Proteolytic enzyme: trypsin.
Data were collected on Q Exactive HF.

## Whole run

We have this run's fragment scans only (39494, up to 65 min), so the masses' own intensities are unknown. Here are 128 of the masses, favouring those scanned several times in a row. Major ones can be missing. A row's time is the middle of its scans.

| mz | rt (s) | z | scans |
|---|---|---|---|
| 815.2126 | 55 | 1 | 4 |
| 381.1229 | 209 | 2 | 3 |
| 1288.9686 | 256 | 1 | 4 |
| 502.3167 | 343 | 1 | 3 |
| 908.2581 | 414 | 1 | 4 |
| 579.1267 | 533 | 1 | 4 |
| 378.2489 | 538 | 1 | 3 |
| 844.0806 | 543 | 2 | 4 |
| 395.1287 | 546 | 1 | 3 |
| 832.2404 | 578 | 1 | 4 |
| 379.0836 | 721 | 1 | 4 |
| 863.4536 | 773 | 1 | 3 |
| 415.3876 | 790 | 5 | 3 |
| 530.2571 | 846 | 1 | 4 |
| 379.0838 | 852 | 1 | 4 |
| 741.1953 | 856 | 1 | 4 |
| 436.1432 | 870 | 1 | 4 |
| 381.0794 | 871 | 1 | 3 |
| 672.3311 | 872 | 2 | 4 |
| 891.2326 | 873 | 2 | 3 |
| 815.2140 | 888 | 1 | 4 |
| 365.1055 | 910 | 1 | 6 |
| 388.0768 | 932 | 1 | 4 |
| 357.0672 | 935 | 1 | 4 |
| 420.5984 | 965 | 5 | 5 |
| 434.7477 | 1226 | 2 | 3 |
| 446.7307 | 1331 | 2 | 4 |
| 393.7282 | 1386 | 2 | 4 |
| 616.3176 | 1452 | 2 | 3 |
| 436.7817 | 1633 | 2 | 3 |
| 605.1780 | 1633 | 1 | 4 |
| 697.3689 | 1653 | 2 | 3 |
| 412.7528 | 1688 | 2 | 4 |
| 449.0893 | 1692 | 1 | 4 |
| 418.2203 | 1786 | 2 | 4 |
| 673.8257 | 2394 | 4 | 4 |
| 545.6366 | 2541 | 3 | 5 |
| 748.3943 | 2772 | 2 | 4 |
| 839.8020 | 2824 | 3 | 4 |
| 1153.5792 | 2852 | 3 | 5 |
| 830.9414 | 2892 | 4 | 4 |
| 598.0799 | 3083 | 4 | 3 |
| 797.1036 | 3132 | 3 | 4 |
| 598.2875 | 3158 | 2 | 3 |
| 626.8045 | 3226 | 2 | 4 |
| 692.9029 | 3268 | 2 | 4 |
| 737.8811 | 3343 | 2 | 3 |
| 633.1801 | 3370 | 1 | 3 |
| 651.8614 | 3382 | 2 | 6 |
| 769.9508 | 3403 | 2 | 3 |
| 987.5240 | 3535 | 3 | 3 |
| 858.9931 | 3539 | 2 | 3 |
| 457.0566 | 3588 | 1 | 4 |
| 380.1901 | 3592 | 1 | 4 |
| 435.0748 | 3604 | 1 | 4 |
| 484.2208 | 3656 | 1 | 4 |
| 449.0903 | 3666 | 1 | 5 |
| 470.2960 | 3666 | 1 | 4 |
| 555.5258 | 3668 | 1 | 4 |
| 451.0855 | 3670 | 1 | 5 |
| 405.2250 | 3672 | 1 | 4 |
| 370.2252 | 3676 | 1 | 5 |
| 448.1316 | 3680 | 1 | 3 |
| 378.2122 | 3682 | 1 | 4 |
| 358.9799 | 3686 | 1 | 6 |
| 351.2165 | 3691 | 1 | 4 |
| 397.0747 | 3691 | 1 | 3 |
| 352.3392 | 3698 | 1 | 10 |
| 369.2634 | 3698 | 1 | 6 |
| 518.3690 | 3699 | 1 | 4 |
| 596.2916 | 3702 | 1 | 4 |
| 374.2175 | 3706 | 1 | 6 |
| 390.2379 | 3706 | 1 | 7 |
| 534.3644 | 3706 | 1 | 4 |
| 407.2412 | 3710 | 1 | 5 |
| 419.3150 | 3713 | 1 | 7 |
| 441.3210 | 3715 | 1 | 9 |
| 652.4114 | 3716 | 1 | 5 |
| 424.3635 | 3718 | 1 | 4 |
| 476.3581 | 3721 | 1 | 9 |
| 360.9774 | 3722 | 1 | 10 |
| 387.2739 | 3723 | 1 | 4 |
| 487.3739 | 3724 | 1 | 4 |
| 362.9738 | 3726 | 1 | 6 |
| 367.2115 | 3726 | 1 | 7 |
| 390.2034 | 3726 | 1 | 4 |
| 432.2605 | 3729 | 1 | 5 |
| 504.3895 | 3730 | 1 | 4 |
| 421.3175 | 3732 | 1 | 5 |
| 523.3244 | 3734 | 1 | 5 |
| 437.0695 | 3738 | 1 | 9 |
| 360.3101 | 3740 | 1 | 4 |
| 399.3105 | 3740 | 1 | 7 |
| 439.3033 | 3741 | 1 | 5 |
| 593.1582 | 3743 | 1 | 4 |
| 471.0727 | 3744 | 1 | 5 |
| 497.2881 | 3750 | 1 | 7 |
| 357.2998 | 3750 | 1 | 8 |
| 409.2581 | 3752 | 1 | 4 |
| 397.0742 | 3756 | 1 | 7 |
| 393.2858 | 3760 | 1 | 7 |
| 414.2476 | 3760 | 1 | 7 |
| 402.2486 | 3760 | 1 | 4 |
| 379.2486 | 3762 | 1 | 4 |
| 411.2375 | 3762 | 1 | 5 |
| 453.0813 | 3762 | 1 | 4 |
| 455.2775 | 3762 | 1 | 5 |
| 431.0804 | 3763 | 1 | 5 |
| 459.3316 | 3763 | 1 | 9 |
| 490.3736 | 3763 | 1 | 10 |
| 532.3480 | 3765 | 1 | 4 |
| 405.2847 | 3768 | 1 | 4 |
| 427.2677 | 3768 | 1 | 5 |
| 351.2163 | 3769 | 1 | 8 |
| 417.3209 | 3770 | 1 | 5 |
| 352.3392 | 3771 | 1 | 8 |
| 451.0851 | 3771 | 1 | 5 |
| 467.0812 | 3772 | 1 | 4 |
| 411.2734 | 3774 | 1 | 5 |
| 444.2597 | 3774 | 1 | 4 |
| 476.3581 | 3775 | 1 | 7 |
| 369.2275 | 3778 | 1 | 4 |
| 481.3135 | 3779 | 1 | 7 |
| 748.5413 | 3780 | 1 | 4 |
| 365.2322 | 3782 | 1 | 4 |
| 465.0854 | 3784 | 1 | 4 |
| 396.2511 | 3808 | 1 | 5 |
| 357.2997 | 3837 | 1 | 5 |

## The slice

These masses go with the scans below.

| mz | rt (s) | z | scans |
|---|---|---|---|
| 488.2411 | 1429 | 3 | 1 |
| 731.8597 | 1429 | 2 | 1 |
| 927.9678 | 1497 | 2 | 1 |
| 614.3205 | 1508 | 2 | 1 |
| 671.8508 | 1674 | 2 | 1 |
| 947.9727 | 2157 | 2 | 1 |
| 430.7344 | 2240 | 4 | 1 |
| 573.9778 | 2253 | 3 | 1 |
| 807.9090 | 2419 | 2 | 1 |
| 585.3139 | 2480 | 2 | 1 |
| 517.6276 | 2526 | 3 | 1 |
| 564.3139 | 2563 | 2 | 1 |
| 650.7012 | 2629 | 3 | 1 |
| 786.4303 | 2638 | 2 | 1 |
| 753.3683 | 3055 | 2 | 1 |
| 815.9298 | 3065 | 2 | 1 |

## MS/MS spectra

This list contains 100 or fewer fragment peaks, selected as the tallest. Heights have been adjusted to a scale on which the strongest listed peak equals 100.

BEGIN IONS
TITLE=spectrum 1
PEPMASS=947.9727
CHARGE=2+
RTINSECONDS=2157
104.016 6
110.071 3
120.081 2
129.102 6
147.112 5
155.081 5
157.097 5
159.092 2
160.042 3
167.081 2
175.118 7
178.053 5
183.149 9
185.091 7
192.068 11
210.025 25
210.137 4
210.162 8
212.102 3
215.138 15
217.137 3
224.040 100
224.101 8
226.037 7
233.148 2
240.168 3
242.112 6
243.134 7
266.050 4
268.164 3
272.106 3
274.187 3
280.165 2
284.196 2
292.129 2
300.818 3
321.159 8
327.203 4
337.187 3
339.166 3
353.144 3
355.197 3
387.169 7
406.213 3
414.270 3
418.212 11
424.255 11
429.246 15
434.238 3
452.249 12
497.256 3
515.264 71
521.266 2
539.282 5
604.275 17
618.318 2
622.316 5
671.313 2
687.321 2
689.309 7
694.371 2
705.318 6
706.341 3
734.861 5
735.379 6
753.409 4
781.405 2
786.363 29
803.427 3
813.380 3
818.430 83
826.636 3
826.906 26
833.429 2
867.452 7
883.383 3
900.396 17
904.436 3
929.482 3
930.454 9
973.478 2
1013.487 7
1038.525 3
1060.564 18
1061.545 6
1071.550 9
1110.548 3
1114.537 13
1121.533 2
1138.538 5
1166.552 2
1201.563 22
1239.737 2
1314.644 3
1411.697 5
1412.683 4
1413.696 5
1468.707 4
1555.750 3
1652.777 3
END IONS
Best hit: LEPSGPISTINPC[+71.0371]PPC[+71.0371]K
Confidence: 90%
Fragment ions: {"y1": 147.112, "y2": 321.159, "y3": 418.212, "y4": 515.264, "y5": 689.309, "y6": 786.363, "y7": 900.396, "y8": 1013.487, "y9": 1114.537, "y10": 1201.563, "y11": 1314.644, "y12": 1411.697, "y12^2+": 706.341, "y13": 1468.707, "y13^2+": 734.861, "y14": 1555.750, "y15": 1652.777, "y15^2+": 826.906, "b2": 243.134, "b7": 694.371, "b8": 781.405, "y1-H2O": 129.102, "y7-NH3": 883.383, "a2": 215.138, "a8": 753.409, "internal PSG-H2O": 224.101, "internal PSG": 242.112, "internal GPI": 268.164, "internal PSGP": 339.166, "internal SGPI": 355.197, "internal PSGPI": 452.249, "internal PSGPIS": 539.282}

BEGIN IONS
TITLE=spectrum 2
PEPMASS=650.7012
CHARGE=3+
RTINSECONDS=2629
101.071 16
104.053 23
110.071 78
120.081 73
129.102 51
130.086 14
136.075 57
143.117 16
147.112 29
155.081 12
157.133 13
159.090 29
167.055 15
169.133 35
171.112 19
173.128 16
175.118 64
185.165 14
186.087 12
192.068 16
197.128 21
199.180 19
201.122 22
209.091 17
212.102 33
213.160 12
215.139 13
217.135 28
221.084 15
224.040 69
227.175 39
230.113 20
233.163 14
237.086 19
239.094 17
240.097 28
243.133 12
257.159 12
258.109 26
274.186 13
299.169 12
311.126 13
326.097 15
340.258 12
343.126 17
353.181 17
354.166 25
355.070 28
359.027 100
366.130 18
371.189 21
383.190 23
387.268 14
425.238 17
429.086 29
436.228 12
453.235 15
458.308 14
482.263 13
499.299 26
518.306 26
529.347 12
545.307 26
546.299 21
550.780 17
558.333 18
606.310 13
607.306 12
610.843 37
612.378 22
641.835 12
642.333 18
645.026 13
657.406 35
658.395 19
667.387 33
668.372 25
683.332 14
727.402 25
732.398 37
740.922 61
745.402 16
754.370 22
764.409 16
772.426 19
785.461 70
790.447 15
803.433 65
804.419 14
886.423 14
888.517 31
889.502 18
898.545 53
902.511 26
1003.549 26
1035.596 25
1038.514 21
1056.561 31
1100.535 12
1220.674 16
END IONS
Best hit: QELVFIGQHLQQAAIVR
Confidence: 99%
Fragment ions: {"y1": 175.118, "y2": 274.186, "y3": 387.268, "y4": 458.308, "y5": 529.347, "y6": 657.406, "y7": 785.461, "y8": 898.545, "y9": 1035.596, "y9^2+": 518.306, "y11": 1220.674, "y11^2+": 610.843, "y12^2+": 667.387, "y13^2+": 740.922, "y14^2+": 790.447, "b2": 258.109, "b3": 371.189, "y2-NH3": 257.159, "y13-NH3^2+": 732.398, "y16-H2O^2+": 902.511, "b2-H2O": 240.097, "b3-H2O": 353.181, "b3-NH3": 354.166, "b4-NH3": 453.235, "a1": 101.071, "a2": 230.113, "parent-NH3^3+": 645.026, "internal IGQ": 299.169, "internal IGQH": 436.228, "imm H": 110.071, "imm F": 120.081}

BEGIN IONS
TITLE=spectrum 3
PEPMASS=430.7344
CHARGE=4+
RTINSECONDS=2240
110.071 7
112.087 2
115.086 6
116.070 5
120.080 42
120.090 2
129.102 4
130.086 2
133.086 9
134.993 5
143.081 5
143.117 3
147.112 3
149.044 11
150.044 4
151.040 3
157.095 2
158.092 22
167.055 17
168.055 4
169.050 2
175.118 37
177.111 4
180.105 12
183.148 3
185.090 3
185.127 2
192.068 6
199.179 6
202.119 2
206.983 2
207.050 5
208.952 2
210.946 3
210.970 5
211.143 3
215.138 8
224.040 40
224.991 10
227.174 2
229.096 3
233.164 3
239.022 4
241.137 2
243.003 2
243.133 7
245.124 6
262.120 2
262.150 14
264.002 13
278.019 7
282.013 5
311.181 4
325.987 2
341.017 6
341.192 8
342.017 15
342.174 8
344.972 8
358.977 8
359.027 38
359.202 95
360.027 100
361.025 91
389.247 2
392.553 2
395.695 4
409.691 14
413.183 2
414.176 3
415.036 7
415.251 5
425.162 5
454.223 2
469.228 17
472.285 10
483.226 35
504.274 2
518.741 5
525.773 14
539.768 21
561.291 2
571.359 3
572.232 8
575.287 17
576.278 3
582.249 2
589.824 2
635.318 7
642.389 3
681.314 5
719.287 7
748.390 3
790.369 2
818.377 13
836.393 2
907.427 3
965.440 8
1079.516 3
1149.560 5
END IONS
Best hit: LEDSHVHFLAVIPSR
Confidence: 99%
Fragment ions: {"y1": 175.118, "y2": 262.150, "y3": 359.202, "y3^2+": 180.105, "y4": 472.285, "y5": 571.359, "y6": 642.389, "b2": 243.133, "b5": 582.249, "b6": 681.314, "b7": 818.377, "b7^2+": 409.691, "b8": 965.440, "b8^2+": 483.226, "b9^2+": 539.768, "b10": 1149.560, "b10^2+": 575.287, "y1-NH3": 158.092, "y2-NH3": 245.124, "y3-H2O": 341.192, "y3-NH3": 342.174, "a2": 215.138, "imm H": 110.071, "imm R-NH3": 112.087, "imm F": 120.080}

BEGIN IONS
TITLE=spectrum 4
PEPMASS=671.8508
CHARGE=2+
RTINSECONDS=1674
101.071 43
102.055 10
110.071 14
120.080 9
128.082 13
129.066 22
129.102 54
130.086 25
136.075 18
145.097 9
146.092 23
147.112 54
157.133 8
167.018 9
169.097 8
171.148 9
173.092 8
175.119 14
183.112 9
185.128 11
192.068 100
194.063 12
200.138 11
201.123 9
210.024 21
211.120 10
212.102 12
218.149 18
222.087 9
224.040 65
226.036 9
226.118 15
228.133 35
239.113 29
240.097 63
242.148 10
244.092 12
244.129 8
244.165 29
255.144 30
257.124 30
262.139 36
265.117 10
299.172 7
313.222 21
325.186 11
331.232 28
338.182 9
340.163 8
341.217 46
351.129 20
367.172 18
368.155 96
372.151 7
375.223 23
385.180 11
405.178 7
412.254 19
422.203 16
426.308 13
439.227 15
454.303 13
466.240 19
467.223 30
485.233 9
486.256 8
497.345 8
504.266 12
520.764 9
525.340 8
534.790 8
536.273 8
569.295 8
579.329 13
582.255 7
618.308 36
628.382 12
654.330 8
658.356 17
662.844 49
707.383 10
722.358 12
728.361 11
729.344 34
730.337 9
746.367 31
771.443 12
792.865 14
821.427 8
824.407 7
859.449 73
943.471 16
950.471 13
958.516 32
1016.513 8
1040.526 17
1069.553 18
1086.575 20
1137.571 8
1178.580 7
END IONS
Best hit: QQQVLQNELDK
Confidence: 99%
Fragment ions: {"y1": 147.112, "y2": 262.139, "y3": 375.223, "y4": 504.266, "y5": 618.308, "y6": 746.367, "y7": 859.449, "y8": 958.516, "y9": 1086.575, "b2": 257.124, "b3": 385.180, "y1-H2O": 129.102, "y1-NH3": 130.086, "y2-H2O": 244.129, "y4-H2O": 486.256, "y6-H2O": 728.361, "y6-NH3": 729.344, "y9-NH3": 1069.553, "y9-H2O^2+": 534.790, "b2-H2O": 239.113, "b2-NH3": 240.097, "b3-H2O": 367.172, "b3-NH3": 368.155, "b4-H2O": 466.240, "b4-NH3": 467.223, "b5-H2O": 579.329, "b6-H2O": 707.383, "b7-H2O": 821.427, "b8-H2O": 950.471, "b10-H2O": 1178.580, "a1": 101.071, "parent-H2O^2+": 662.844, "internal QV-CO": 200.138, "internal QV": 228.133, "internal LQ": 242.148, "internal NE": 244.092, "internal QVL": 341.217, "internal QNE": 372.151, "internal LQNE": 485.233, "imm E": 102.055}

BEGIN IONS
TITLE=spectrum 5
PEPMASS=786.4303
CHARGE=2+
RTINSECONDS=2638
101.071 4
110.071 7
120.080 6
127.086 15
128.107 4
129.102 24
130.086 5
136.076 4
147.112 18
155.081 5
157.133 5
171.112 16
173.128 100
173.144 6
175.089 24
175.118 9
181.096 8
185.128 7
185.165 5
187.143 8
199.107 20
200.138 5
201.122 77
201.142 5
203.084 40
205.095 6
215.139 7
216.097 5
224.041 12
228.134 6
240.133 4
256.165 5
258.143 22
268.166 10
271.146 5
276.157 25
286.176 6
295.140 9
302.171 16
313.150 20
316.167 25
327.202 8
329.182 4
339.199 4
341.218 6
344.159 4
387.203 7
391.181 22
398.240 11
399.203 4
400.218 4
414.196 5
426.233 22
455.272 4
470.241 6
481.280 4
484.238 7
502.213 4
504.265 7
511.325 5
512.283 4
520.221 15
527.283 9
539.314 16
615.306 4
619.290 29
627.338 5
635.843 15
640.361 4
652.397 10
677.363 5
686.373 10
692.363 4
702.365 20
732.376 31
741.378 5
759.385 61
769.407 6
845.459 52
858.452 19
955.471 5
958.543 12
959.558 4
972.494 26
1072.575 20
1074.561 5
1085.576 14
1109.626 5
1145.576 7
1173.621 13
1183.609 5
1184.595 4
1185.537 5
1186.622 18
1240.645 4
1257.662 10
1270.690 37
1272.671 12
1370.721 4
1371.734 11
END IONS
Best hit: SITPTNILIVEDEK
Confidence: 99%
Fragment ions: {"y1": 147.112, "y2": 276.157, "y3": 391.181, "y4": 520.221, "y5": 619.290, "y6": 732.376, "y7": 845.459, "y8": 958.543, "y9": 1072.575, "y10": 1173.621, "y11": 1270.690, "y11^2+": 635.843, "y12": 1371.734, "y12^2+": 686.373, "b2": 201.122, "b3": 302.171, "y1-H2O": 129.102, "y1-NH3": 130.086, "y2-H2O": 258.143, "y4-H2O": 502.213, "y11-NH3^2+": 627.338, "y12-H2O^2+": 677.363, "a2": 173.128, "internal TP-CO": 171.112, "internal TP-H2O": 181.096, "internal IT-CO": 187.143, "internal TP": 199.107, "internal NI-CO": 200.138, "internal IT": 215.139, "internal TN": 216.097, "internal NI": 228.134, "internal PTN-H2O": 295.140, "internal PTN": 313.150, "internal TNI": 329.182, "internal NIL": 341.218, "internal TPTN": 414.196, "internal PTNI": 426.233, "internal PTNIL": 539.314, "internal PTNILI": 652.397}

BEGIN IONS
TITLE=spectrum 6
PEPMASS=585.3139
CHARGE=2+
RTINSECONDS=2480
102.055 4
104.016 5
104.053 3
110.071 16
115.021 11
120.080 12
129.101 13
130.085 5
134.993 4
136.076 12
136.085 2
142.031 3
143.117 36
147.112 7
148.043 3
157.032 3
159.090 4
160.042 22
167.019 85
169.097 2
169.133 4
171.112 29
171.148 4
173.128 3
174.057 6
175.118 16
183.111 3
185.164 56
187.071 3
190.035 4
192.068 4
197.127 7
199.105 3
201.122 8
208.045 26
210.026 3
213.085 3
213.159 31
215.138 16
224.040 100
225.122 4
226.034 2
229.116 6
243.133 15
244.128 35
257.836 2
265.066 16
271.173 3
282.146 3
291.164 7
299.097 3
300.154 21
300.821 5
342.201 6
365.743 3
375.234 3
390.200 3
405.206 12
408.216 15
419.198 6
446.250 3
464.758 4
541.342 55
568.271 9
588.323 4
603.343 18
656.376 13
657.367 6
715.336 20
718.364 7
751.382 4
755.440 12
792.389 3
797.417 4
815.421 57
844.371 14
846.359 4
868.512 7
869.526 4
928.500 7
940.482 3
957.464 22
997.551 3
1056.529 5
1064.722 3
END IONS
Best hit: IVLEFYNSGK
Confidence: 99%
Fragment ions: {"y1": 147.112, "y3": 291.164, "y4": 405.206, "y5": 568.271, "y6": 715.336, "y7": 844.371, "y8": 957.464, "y9": 1056.529, "b2": 213.159, "y1-H2O": 129.101, "y1-NH3": 130.085, "a2": 185.164, "internal VLE": 342.201, "internal LEF": 390.200, "imm E": 102.055, "imm F": 120.080, "imm Y": 136.076}

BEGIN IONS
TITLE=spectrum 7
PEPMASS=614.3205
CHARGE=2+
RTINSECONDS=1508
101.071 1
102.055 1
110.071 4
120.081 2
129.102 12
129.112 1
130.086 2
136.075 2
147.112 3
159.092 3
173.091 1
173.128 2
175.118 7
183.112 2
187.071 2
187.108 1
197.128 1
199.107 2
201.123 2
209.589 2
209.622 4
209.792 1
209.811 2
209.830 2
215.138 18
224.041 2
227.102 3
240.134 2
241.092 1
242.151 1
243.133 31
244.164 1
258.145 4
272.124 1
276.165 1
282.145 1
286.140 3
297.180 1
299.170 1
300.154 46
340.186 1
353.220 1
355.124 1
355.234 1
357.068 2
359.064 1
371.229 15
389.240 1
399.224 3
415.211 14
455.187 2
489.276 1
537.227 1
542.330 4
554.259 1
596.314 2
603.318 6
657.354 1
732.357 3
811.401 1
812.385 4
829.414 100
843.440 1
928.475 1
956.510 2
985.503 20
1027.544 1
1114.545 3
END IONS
Best hit: IEGVPENNVTR
Confidence: 99%
Fragment ions: {"y1": 175.118, "y2": 276.165, "y4": 489.276, "y5": 603.318, "y6": 732.357, "y7": 829.414, "y7^2+": 415.211, "y8": 928.475, "y9": 985.503, "y10": 1114.545, "b2": 243.133, "b3": 300.154, "b4": 399.224, "y7-H2O": 811.401, "y7-NH3": 812.385, "b3-H2O": 282.145, "a2": 215.138, "a4": 371.229, "internal VT-CO": 173.128, "internal VT-H2O": 183.112, "internal EG": 187.071, "internal VP": 197.128, "internal PE-CO": 199.107, "internal VT": 201.123, "internal PE": 227.102, "internal EGV": 286.140, "internal PENN": 455.187, "imm E": 102.055, "imm R": 129.112}

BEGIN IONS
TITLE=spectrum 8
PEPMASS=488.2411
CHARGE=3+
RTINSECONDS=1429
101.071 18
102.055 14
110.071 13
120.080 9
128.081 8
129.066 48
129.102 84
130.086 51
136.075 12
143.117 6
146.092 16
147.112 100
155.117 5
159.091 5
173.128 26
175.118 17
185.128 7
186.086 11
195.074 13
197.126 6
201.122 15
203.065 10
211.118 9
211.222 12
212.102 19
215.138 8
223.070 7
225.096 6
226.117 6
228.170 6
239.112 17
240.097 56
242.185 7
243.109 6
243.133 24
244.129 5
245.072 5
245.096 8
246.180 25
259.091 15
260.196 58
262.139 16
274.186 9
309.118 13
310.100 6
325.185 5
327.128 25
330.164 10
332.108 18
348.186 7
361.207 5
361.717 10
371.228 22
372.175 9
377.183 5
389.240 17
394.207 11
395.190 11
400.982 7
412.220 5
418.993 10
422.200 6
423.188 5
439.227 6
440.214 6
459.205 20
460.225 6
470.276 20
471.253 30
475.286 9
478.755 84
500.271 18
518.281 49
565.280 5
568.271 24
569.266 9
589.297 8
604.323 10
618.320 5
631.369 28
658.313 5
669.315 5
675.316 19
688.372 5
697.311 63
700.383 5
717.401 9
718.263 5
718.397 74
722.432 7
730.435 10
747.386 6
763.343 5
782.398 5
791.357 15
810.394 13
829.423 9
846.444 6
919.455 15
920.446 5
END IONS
Best hit: LSDEVKDSPMVDK
Confidence: 99%
Fragment ions: {"y1": 147.112, "y2": 262.139, "y3": 361.207, "y5": 589.297, "y7": 791.357, "y8": 919.455, "y8^2+": 460.225, "y12^2+": 675.316, "b2": 201.122, "y1-H2O": 129.102, "y1-NH3": 130.086, "y2-H2O": 244.129, "y6-H2O": 658.313, "y10-H2O^2+": 565.280, "a2": 173.128, "imm E": 102.055}

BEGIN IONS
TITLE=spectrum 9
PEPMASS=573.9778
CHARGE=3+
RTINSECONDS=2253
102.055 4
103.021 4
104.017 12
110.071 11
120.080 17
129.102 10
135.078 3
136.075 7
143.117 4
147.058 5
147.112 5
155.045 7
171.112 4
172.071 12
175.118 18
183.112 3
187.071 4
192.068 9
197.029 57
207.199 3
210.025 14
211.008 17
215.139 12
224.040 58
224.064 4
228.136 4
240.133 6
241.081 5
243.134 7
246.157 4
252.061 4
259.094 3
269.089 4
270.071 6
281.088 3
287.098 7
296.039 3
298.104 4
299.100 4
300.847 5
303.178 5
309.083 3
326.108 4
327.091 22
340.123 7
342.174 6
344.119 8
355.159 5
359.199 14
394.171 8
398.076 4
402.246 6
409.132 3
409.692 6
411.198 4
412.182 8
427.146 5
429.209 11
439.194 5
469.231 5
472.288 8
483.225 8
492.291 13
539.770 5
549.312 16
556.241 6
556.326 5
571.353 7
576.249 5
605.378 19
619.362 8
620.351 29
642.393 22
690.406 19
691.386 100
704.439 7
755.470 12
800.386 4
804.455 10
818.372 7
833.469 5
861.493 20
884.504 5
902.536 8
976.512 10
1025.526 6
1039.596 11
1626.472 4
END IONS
Same neutral mass as scan 3, at another charge and at about the same time. Shared peaks include that scan's b7^2+, b8^2+, b9^2+, y1, y3, y4, y5 and y6.
Best hit: LEDSHVHFLAVIPSR
Confidence: 99%
Fragment ions: {"y1": 175.118, "y3": 359.199, "y4": 472.288, "y5": 571.353, "y6": 642.393, "y7": 755.470, "y8": 902.536, "y9": 1039.596, "b2": 243.134, "b7": 818.372, "b7^2+": 409.692, "b8^2+": 483.225, "b9^2+": 539.770, "y3-NH3": 342.174, "y4-NH3^2+": 228.136, "a2": 215.139, "internal DSH": 340.123, "internal DSHV": 439.194, "imm E": 102.055, "imm H": 110.071, "imm F": 120.080}
Probable second peptide in the scan: GNDGIAAFVQR, 2+, precursor 574.29. Ions: b2 172.071, b3 287.098, y2 303.178, b4 344.119, y3 402.246, y4 549.312, y5 620.351, y6 691.386, y8 861.493, y9 976.512

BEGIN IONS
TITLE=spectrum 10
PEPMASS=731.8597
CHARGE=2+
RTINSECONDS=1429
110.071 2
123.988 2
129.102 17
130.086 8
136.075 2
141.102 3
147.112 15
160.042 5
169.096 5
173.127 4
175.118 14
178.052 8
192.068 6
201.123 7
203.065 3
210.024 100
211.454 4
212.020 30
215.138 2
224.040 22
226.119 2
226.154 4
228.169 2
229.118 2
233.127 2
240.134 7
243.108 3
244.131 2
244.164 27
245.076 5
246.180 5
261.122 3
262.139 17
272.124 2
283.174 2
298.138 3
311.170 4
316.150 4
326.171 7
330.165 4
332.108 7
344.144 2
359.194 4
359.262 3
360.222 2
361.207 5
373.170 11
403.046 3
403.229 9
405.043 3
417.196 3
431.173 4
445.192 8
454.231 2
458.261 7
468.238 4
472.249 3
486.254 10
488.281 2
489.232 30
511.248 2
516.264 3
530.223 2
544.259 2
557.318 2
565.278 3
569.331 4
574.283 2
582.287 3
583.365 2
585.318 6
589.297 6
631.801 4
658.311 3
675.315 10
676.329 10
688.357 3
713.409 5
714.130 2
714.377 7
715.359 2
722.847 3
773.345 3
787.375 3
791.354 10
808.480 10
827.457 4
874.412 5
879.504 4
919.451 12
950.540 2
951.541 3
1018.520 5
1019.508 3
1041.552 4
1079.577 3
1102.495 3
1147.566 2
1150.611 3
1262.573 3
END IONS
Same neutral mass as scan 8, in a different charge state and at about the same time. Recurring here: scan 8's b2, y1, y2, y3, y5, y7, y8 and y12^2+.
Best hit: LSDEVKDSPMVDK
Confidence: 99%
Fragment ions: {"y1": 147.112, "y2": 262.139, "y3": 361.207, "y5": 589.297, "y6": 676.329, "y7": 791.354, "y8": 919.451, "y9": 1018.520, "y10": 1147.566, "y10^2+": 574.283, "y11^2+": 631.801, "y12^2+": 675.315, "b2": 201.123, "b3": 316.150, "b4": 445.192, "b5": 544.259, "b7": 787.375, "b8": 874.412, "b10": 1102.495, "y1-H2O": 129.102, "y1-NH3": 130.086, "y2-H2O": 244.131, "y7-H2O": 773.345, "y10-H2O^2+": 565.278, "b3-H2O": 298.138, "a2": 173.127, "a4": 417.196, "a5": 516.264, "parent-H2O^2+": 722.847, "internal SDE": 332.108, "internal DEV": 344.144, "internal SDEV": 431.173}

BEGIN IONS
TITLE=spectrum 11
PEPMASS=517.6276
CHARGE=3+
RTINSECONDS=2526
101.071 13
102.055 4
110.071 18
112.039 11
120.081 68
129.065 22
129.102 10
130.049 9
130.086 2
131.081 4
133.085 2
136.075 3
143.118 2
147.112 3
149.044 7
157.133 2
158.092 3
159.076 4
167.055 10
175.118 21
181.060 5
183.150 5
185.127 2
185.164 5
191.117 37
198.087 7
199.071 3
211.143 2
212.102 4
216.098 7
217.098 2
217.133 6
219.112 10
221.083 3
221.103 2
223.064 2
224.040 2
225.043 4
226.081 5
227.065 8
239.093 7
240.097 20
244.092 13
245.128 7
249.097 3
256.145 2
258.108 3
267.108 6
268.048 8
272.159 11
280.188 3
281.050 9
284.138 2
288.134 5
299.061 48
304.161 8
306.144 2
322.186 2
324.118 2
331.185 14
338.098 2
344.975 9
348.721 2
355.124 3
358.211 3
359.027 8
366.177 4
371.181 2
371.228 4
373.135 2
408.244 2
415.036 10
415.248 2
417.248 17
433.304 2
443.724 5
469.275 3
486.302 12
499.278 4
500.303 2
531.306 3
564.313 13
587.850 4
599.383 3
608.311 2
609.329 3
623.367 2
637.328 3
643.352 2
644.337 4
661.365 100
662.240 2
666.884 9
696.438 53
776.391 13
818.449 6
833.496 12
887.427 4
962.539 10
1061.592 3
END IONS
Best hit: AFSALVEHPLPTLR
Confidence: 99%
Fragment ions: {"y1": 175.118, "y4": 486.302, "y5": 599.383, "y6": 696.438, "y6^2+": 348.721, "y7": 833.496, "y7^2+": 417.248, "y8": 962.539, "y9^2+": 531.306, "y10^2+": 587.850, "y11^2+": 623.367, "y12^2+": 666.884, "b2": 219.112, "b3": 306.144, "y1-NH3": 158.092, "y4-NH3": 469.275, "y7-H2O^2+": 408.244, "b3-H2O": 288.134, "a2": 191.117, "internal SAL": 272.159, "internal VEH": 366.177, "internal SALV": 371.228, "imm E": 102.055, "imm H": 110.071, "imm F": 120.081}

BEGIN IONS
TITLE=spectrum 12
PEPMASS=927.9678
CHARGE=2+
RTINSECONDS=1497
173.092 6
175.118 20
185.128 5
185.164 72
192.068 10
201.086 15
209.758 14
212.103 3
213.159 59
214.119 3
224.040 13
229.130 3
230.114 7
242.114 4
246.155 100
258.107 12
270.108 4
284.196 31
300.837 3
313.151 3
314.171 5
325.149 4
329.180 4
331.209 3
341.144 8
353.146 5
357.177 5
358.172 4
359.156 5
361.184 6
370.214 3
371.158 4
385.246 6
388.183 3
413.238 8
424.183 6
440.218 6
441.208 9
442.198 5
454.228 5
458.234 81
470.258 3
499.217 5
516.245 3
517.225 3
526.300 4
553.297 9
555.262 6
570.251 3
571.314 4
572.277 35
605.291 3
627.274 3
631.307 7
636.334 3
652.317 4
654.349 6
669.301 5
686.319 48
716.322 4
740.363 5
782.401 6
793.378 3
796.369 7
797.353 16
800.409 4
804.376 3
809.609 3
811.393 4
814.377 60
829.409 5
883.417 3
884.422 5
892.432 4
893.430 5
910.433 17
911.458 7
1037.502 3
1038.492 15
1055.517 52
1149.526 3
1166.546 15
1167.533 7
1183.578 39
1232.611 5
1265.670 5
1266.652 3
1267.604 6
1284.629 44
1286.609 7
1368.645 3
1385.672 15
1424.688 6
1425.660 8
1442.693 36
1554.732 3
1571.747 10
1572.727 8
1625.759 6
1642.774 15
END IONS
Best hit: VIAEGTTQQLQNNPDAR
Confidence: 99%
Fragment ions: {"y1": 175.118, "y2": 246.155, "y3": 361.184, "y4": 458.234, "y5": 572.277, "y6": 686.319, "y7": 814.377, "y9": 1055.517, "y10": 1183.578, "y11": 1284.629, "y12": 1385.672, "y13": 1442.693, "y14": 1571.747, "y15": 1642.774, "b2": 213.159, "b3": 284.196, "b4": 413.238, "b5": 470.258, "b8": 800.409, "y2-NH3": 229.130, "y4-NH3": 441.208, "y7-H2O": 796.369, "y7-NH3": 797.353, "y8-NH3": 910.433, "y9-H2O": 1037.502, "y9-NH3": 1038.492, "y10-NH3": 1166.546, "y11-NH3": 1267.604, "y12-NH3": 1368.645, "y13-H2O": 1424.688, "y13-NH3": 1425.660, "y15-NH3": 1625.759, "b6-H2O": 553.297, "b7-H2O": 654.349, "b8-H2O": 782.401, "a2": 185.164, "a4": 385.246, "internal AE-CO": 173.092, "internal IA": 185.128, "internal AE": 201.086, "internal NP": 212.103, "internal TQ": 230.114, "internal AEG": 258.107, "internal IAE": 314.171, "internal TQQ": 358.172, "internal AEGT": 359.156, "internal GTTQ": 388.183}

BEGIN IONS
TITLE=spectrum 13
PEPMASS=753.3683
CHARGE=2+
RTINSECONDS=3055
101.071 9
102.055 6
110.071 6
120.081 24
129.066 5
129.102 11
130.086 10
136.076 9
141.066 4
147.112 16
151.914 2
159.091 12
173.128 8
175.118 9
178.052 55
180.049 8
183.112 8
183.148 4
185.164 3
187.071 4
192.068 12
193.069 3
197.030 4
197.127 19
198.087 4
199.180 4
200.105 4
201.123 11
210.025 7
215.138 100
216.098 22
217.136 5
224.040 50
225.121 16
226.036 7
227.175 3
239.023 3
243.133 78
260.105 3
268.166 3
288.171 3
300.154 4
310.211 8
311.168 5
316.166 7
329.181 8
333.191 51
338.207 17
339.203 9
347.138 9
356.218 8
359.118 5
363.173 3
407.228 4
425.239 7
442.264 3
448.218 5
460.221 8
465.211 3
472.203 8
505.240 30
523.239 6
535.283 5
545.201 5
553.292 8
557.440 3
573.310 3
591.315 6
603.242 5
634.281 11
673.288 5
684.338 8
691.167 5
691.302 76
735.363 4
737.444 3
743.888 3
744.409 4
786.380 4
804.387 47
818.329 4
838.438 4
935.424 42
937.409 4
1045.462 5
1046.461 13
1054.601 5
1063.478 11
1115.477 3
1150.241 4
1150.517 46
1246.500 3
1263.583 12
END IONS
Best hit: ELLSQMIGEGDWK
Confidence: 99%
Fragment ions: {"y1": 147.112, "y2": 333.191, "y3": 448.218, "y4": 505.240, "y5": 634.281, "y6": 691.302, "y7": 804.387, "y8": 935.424, "y9": 1063.478, "y10": 1150.517, "b2": 243.133, "b3": 356.218, "y1-H2O": 129.102, "y1-NH3": 130.086, "y2-NH3": 316.166, "y6-H2O": 673.288, "y7-H2O": 786.380, "y9-NH3": 1046.461, "y9-H2O^2+": 523.239, "b2-H2O": 225.121, "b3-H2O": 338.207, "b4-H2O": 425.239, "b5-H2O": 553.292, "b6-H2O": 684.338, "a1": 102.055, "a2": 215.138, "internal LS-CO": 173.128, "internal LS-H2O": 183.112, "internal GE": 187.071, "internal SQ-H2O": 198.087, "internal LL-CO": 199.180, "internal LS": 201.123, "internal SQ": 216.098, "internal LL": 227.175, "internal QM": 260.105, "internal IGE": 300.154, "internal LSQ-H2O": 311.168, "internal LSQ": 329.181, "internal SQM": 347.138, "internal GEGD": 359.118, "internal LLSQ": 442.264, "internal LSQM": 460.221, "imm Q": 101.071, "imm W": 159.091}

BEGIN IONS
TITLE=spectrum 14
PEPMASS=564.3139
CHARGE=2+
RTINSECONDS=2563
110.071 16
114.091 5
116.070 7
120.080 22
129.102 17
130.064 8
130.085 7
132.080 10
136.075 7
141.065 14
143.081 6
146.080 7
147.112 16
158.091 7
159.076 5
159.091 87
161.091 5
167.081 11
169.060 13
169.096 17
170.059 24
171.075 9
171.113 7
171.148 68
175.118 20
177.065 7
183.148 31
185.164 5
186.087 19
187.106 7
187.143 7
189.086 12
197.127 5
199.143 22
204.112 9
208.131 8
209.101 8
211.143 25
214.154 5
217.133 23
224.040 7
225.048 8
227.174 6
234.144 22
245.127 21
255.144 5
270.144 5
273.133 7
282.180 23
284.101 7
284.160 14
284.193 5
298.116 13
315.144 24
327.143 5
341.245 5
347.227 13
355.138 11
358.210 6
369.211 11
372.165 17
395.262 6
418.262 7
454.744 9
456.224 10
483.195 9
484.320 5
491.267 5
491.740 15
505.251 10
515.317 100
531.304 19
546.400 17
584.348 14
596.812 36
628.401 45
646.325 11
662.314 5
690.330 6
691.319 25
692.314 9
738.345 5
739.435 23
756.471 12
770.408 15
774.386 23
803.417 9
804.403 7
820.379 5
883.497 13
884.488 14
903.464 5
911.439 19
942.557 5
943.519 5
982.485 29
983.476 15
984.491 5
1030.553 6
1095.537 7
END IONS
Best hit: ANWQIPALSK
Confidence: 99%
Fragment ions: {"y1": 147.112, "y2": 234.144, "y3": 347.227, "y4": 418.262, "y5": 515.317, "y6": 628.401, "b2": 186.087, "b3": 372.165, "y1-H2O": 129.102, "y1-NH3": 130.085, "y7-NH3": 739.435, "b2-NH3": 169.060, "b3-NH3": 355.138, "b4-NH3": 483.195, "a2": 158.091, "internal IPA": 282.180, "internal PALS": 369.211, "internal IPAL": 395.262, "imm W": 159.091}

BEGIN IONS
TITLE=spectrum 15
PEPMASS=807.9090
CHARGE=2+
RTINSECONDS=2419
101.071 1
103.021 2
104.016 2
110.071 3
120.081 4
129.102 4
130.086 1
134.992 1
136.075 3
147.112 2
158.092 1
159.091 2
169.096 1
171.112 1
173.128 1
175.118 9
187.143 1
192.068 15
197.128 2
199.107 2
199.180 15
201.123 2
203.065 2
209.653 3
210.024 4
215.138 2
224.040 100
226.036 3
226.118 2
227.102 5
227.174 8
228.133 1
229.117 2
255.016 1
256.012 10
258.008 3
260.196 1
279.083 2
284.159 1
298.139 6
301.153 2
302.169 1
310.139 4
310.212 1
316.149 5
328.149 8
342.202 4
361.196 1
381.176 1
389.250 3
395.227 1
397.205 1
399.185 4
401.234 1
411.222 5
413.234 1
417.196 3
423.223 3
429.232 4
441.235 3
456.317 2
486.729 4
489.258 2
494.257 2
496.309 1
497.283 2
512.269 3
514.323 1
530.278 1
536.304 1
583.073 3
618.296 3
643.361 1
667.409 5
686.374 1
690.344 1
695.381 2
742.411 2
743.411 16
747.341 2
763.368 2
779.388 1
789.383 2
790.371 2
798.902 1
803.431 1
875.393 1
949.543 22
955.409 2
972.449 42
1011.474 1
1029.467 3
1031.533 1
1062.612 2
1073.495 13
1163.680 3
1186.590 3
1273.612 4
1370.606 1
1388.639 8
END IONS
Best hit: LIDSLTPQEEQWR
Confidence: 99%
Fragment ions: {"y1": 175.118, "y2": 361.196, "y3": 489.258, "y4": 618.296, "y5": 747.341, "y6": 875.393, "y7": 972.449, "y7^2+": 486.729, "y8": 1073.495, "y9": 1186.590, "y10": 1273.612, "y11": 1388.639, "b2": 227.174, "b3": 342.202, "b4": 429.232, "b6": 643.361, "y1-NH3": 158.092, "b4-H2O": 411.222, "a2": 199.180, "parent-H2O^2+": 798.902, "internal SLT-H2O": 284.159, "internal IDS-H2O": 298.139, "internal SLT": 302.169, "internal IDS": 316.149, "internal DSLT": 417.196, "imm Q": 101.071, "imm W": 159.091}

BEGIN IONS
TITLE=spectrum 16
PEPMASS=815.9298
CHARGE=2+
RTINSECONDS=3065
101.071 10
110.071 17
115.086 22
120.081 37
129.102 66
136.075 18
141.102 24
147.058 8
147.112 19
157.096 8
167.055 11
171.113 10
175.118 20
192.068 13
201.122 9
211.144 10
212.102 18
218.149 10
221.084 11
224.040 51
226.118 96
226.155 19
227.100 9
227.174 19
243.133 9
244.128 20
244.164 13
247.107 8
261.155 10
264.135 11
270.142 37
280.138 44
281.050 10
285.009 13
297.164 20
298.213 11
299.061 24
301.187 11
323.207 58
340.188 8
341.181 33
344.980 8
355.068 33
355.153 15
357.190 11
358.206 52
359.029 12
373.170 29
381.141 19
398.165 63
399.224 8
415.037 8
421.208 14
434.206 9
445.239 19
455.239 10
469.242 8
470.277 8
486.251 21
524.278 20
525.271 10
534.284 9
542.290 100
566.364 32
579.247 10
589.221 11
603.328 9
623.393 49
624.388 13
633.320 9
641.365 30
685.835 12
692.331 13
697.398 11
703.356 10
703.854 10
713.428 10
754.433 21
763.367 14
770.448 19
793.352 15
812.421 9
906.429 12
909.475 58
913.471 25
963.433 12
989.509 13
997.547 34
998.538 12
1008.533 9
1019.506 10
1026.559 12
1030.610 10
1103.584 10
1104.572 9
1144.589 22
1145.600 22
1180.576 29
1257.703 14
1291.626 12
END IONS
Best hit: DKELFGWIVPSPNK selected as M+1
Confidence: 90%
Fragment ions: {"y1": 147.112, "y2": 261.155, "y3": 358.206, "y4": 445.239, "y5": 542.290, "y6": 641.365, "y7": 754.433, "y9": 997.547, "y11": 1257.703, "b2": 244.128, "b3": 373.170, "b4": 486.251, "b5": 633.320, "b8": 989.509, "y1-H2O": 129.102, "y3-NH3": 341.181, "y5-H2O": 524.278, "y5-NH3": 525.271, "b2-H2O": 226.118, "b2-NH3": 227.100, "internal GWI": 357.190, "imm F": 120.081}

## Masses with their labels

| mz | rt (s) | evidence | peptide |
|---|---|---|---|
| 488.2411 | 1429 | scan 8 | LSDEVKDSPMVDK |
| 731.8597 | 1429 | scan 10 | LSDEVKDSPMVDK |
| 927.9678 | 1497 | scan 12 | VIAEGTTQQLQNNPDAR |
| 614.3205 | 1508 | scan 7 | IEGVPENNVTR |
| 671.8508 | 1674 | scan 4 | QQQVLQNELDK |
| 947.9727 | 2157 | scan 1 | LEPSGPISTINPC[+71.0371]PPC[+71.0371]K |
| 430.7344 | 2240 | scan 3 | LEDSHVHFLAVIPSR |
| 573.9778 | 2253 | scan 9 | LEDSHVHFLAVIPSR |
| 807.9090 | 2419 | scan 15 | LIDSLTPQEEQWR |
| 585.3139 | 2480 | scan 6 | IVLEFYNSGK |
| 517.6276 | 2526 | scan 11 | AFSALVEHPLPTLR |
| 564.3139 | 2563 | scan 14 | ANWQIPALSK |
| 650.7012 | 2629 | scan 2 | QELVFIGQHLQQAAIVR |
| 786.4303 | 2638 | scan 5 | SITPTNILIVEDEK |
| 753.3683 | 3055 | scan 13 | ELLSQMIGEGDWK |
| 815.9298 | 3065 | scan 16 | DKELFGWIVPSPNK selected as M+1 |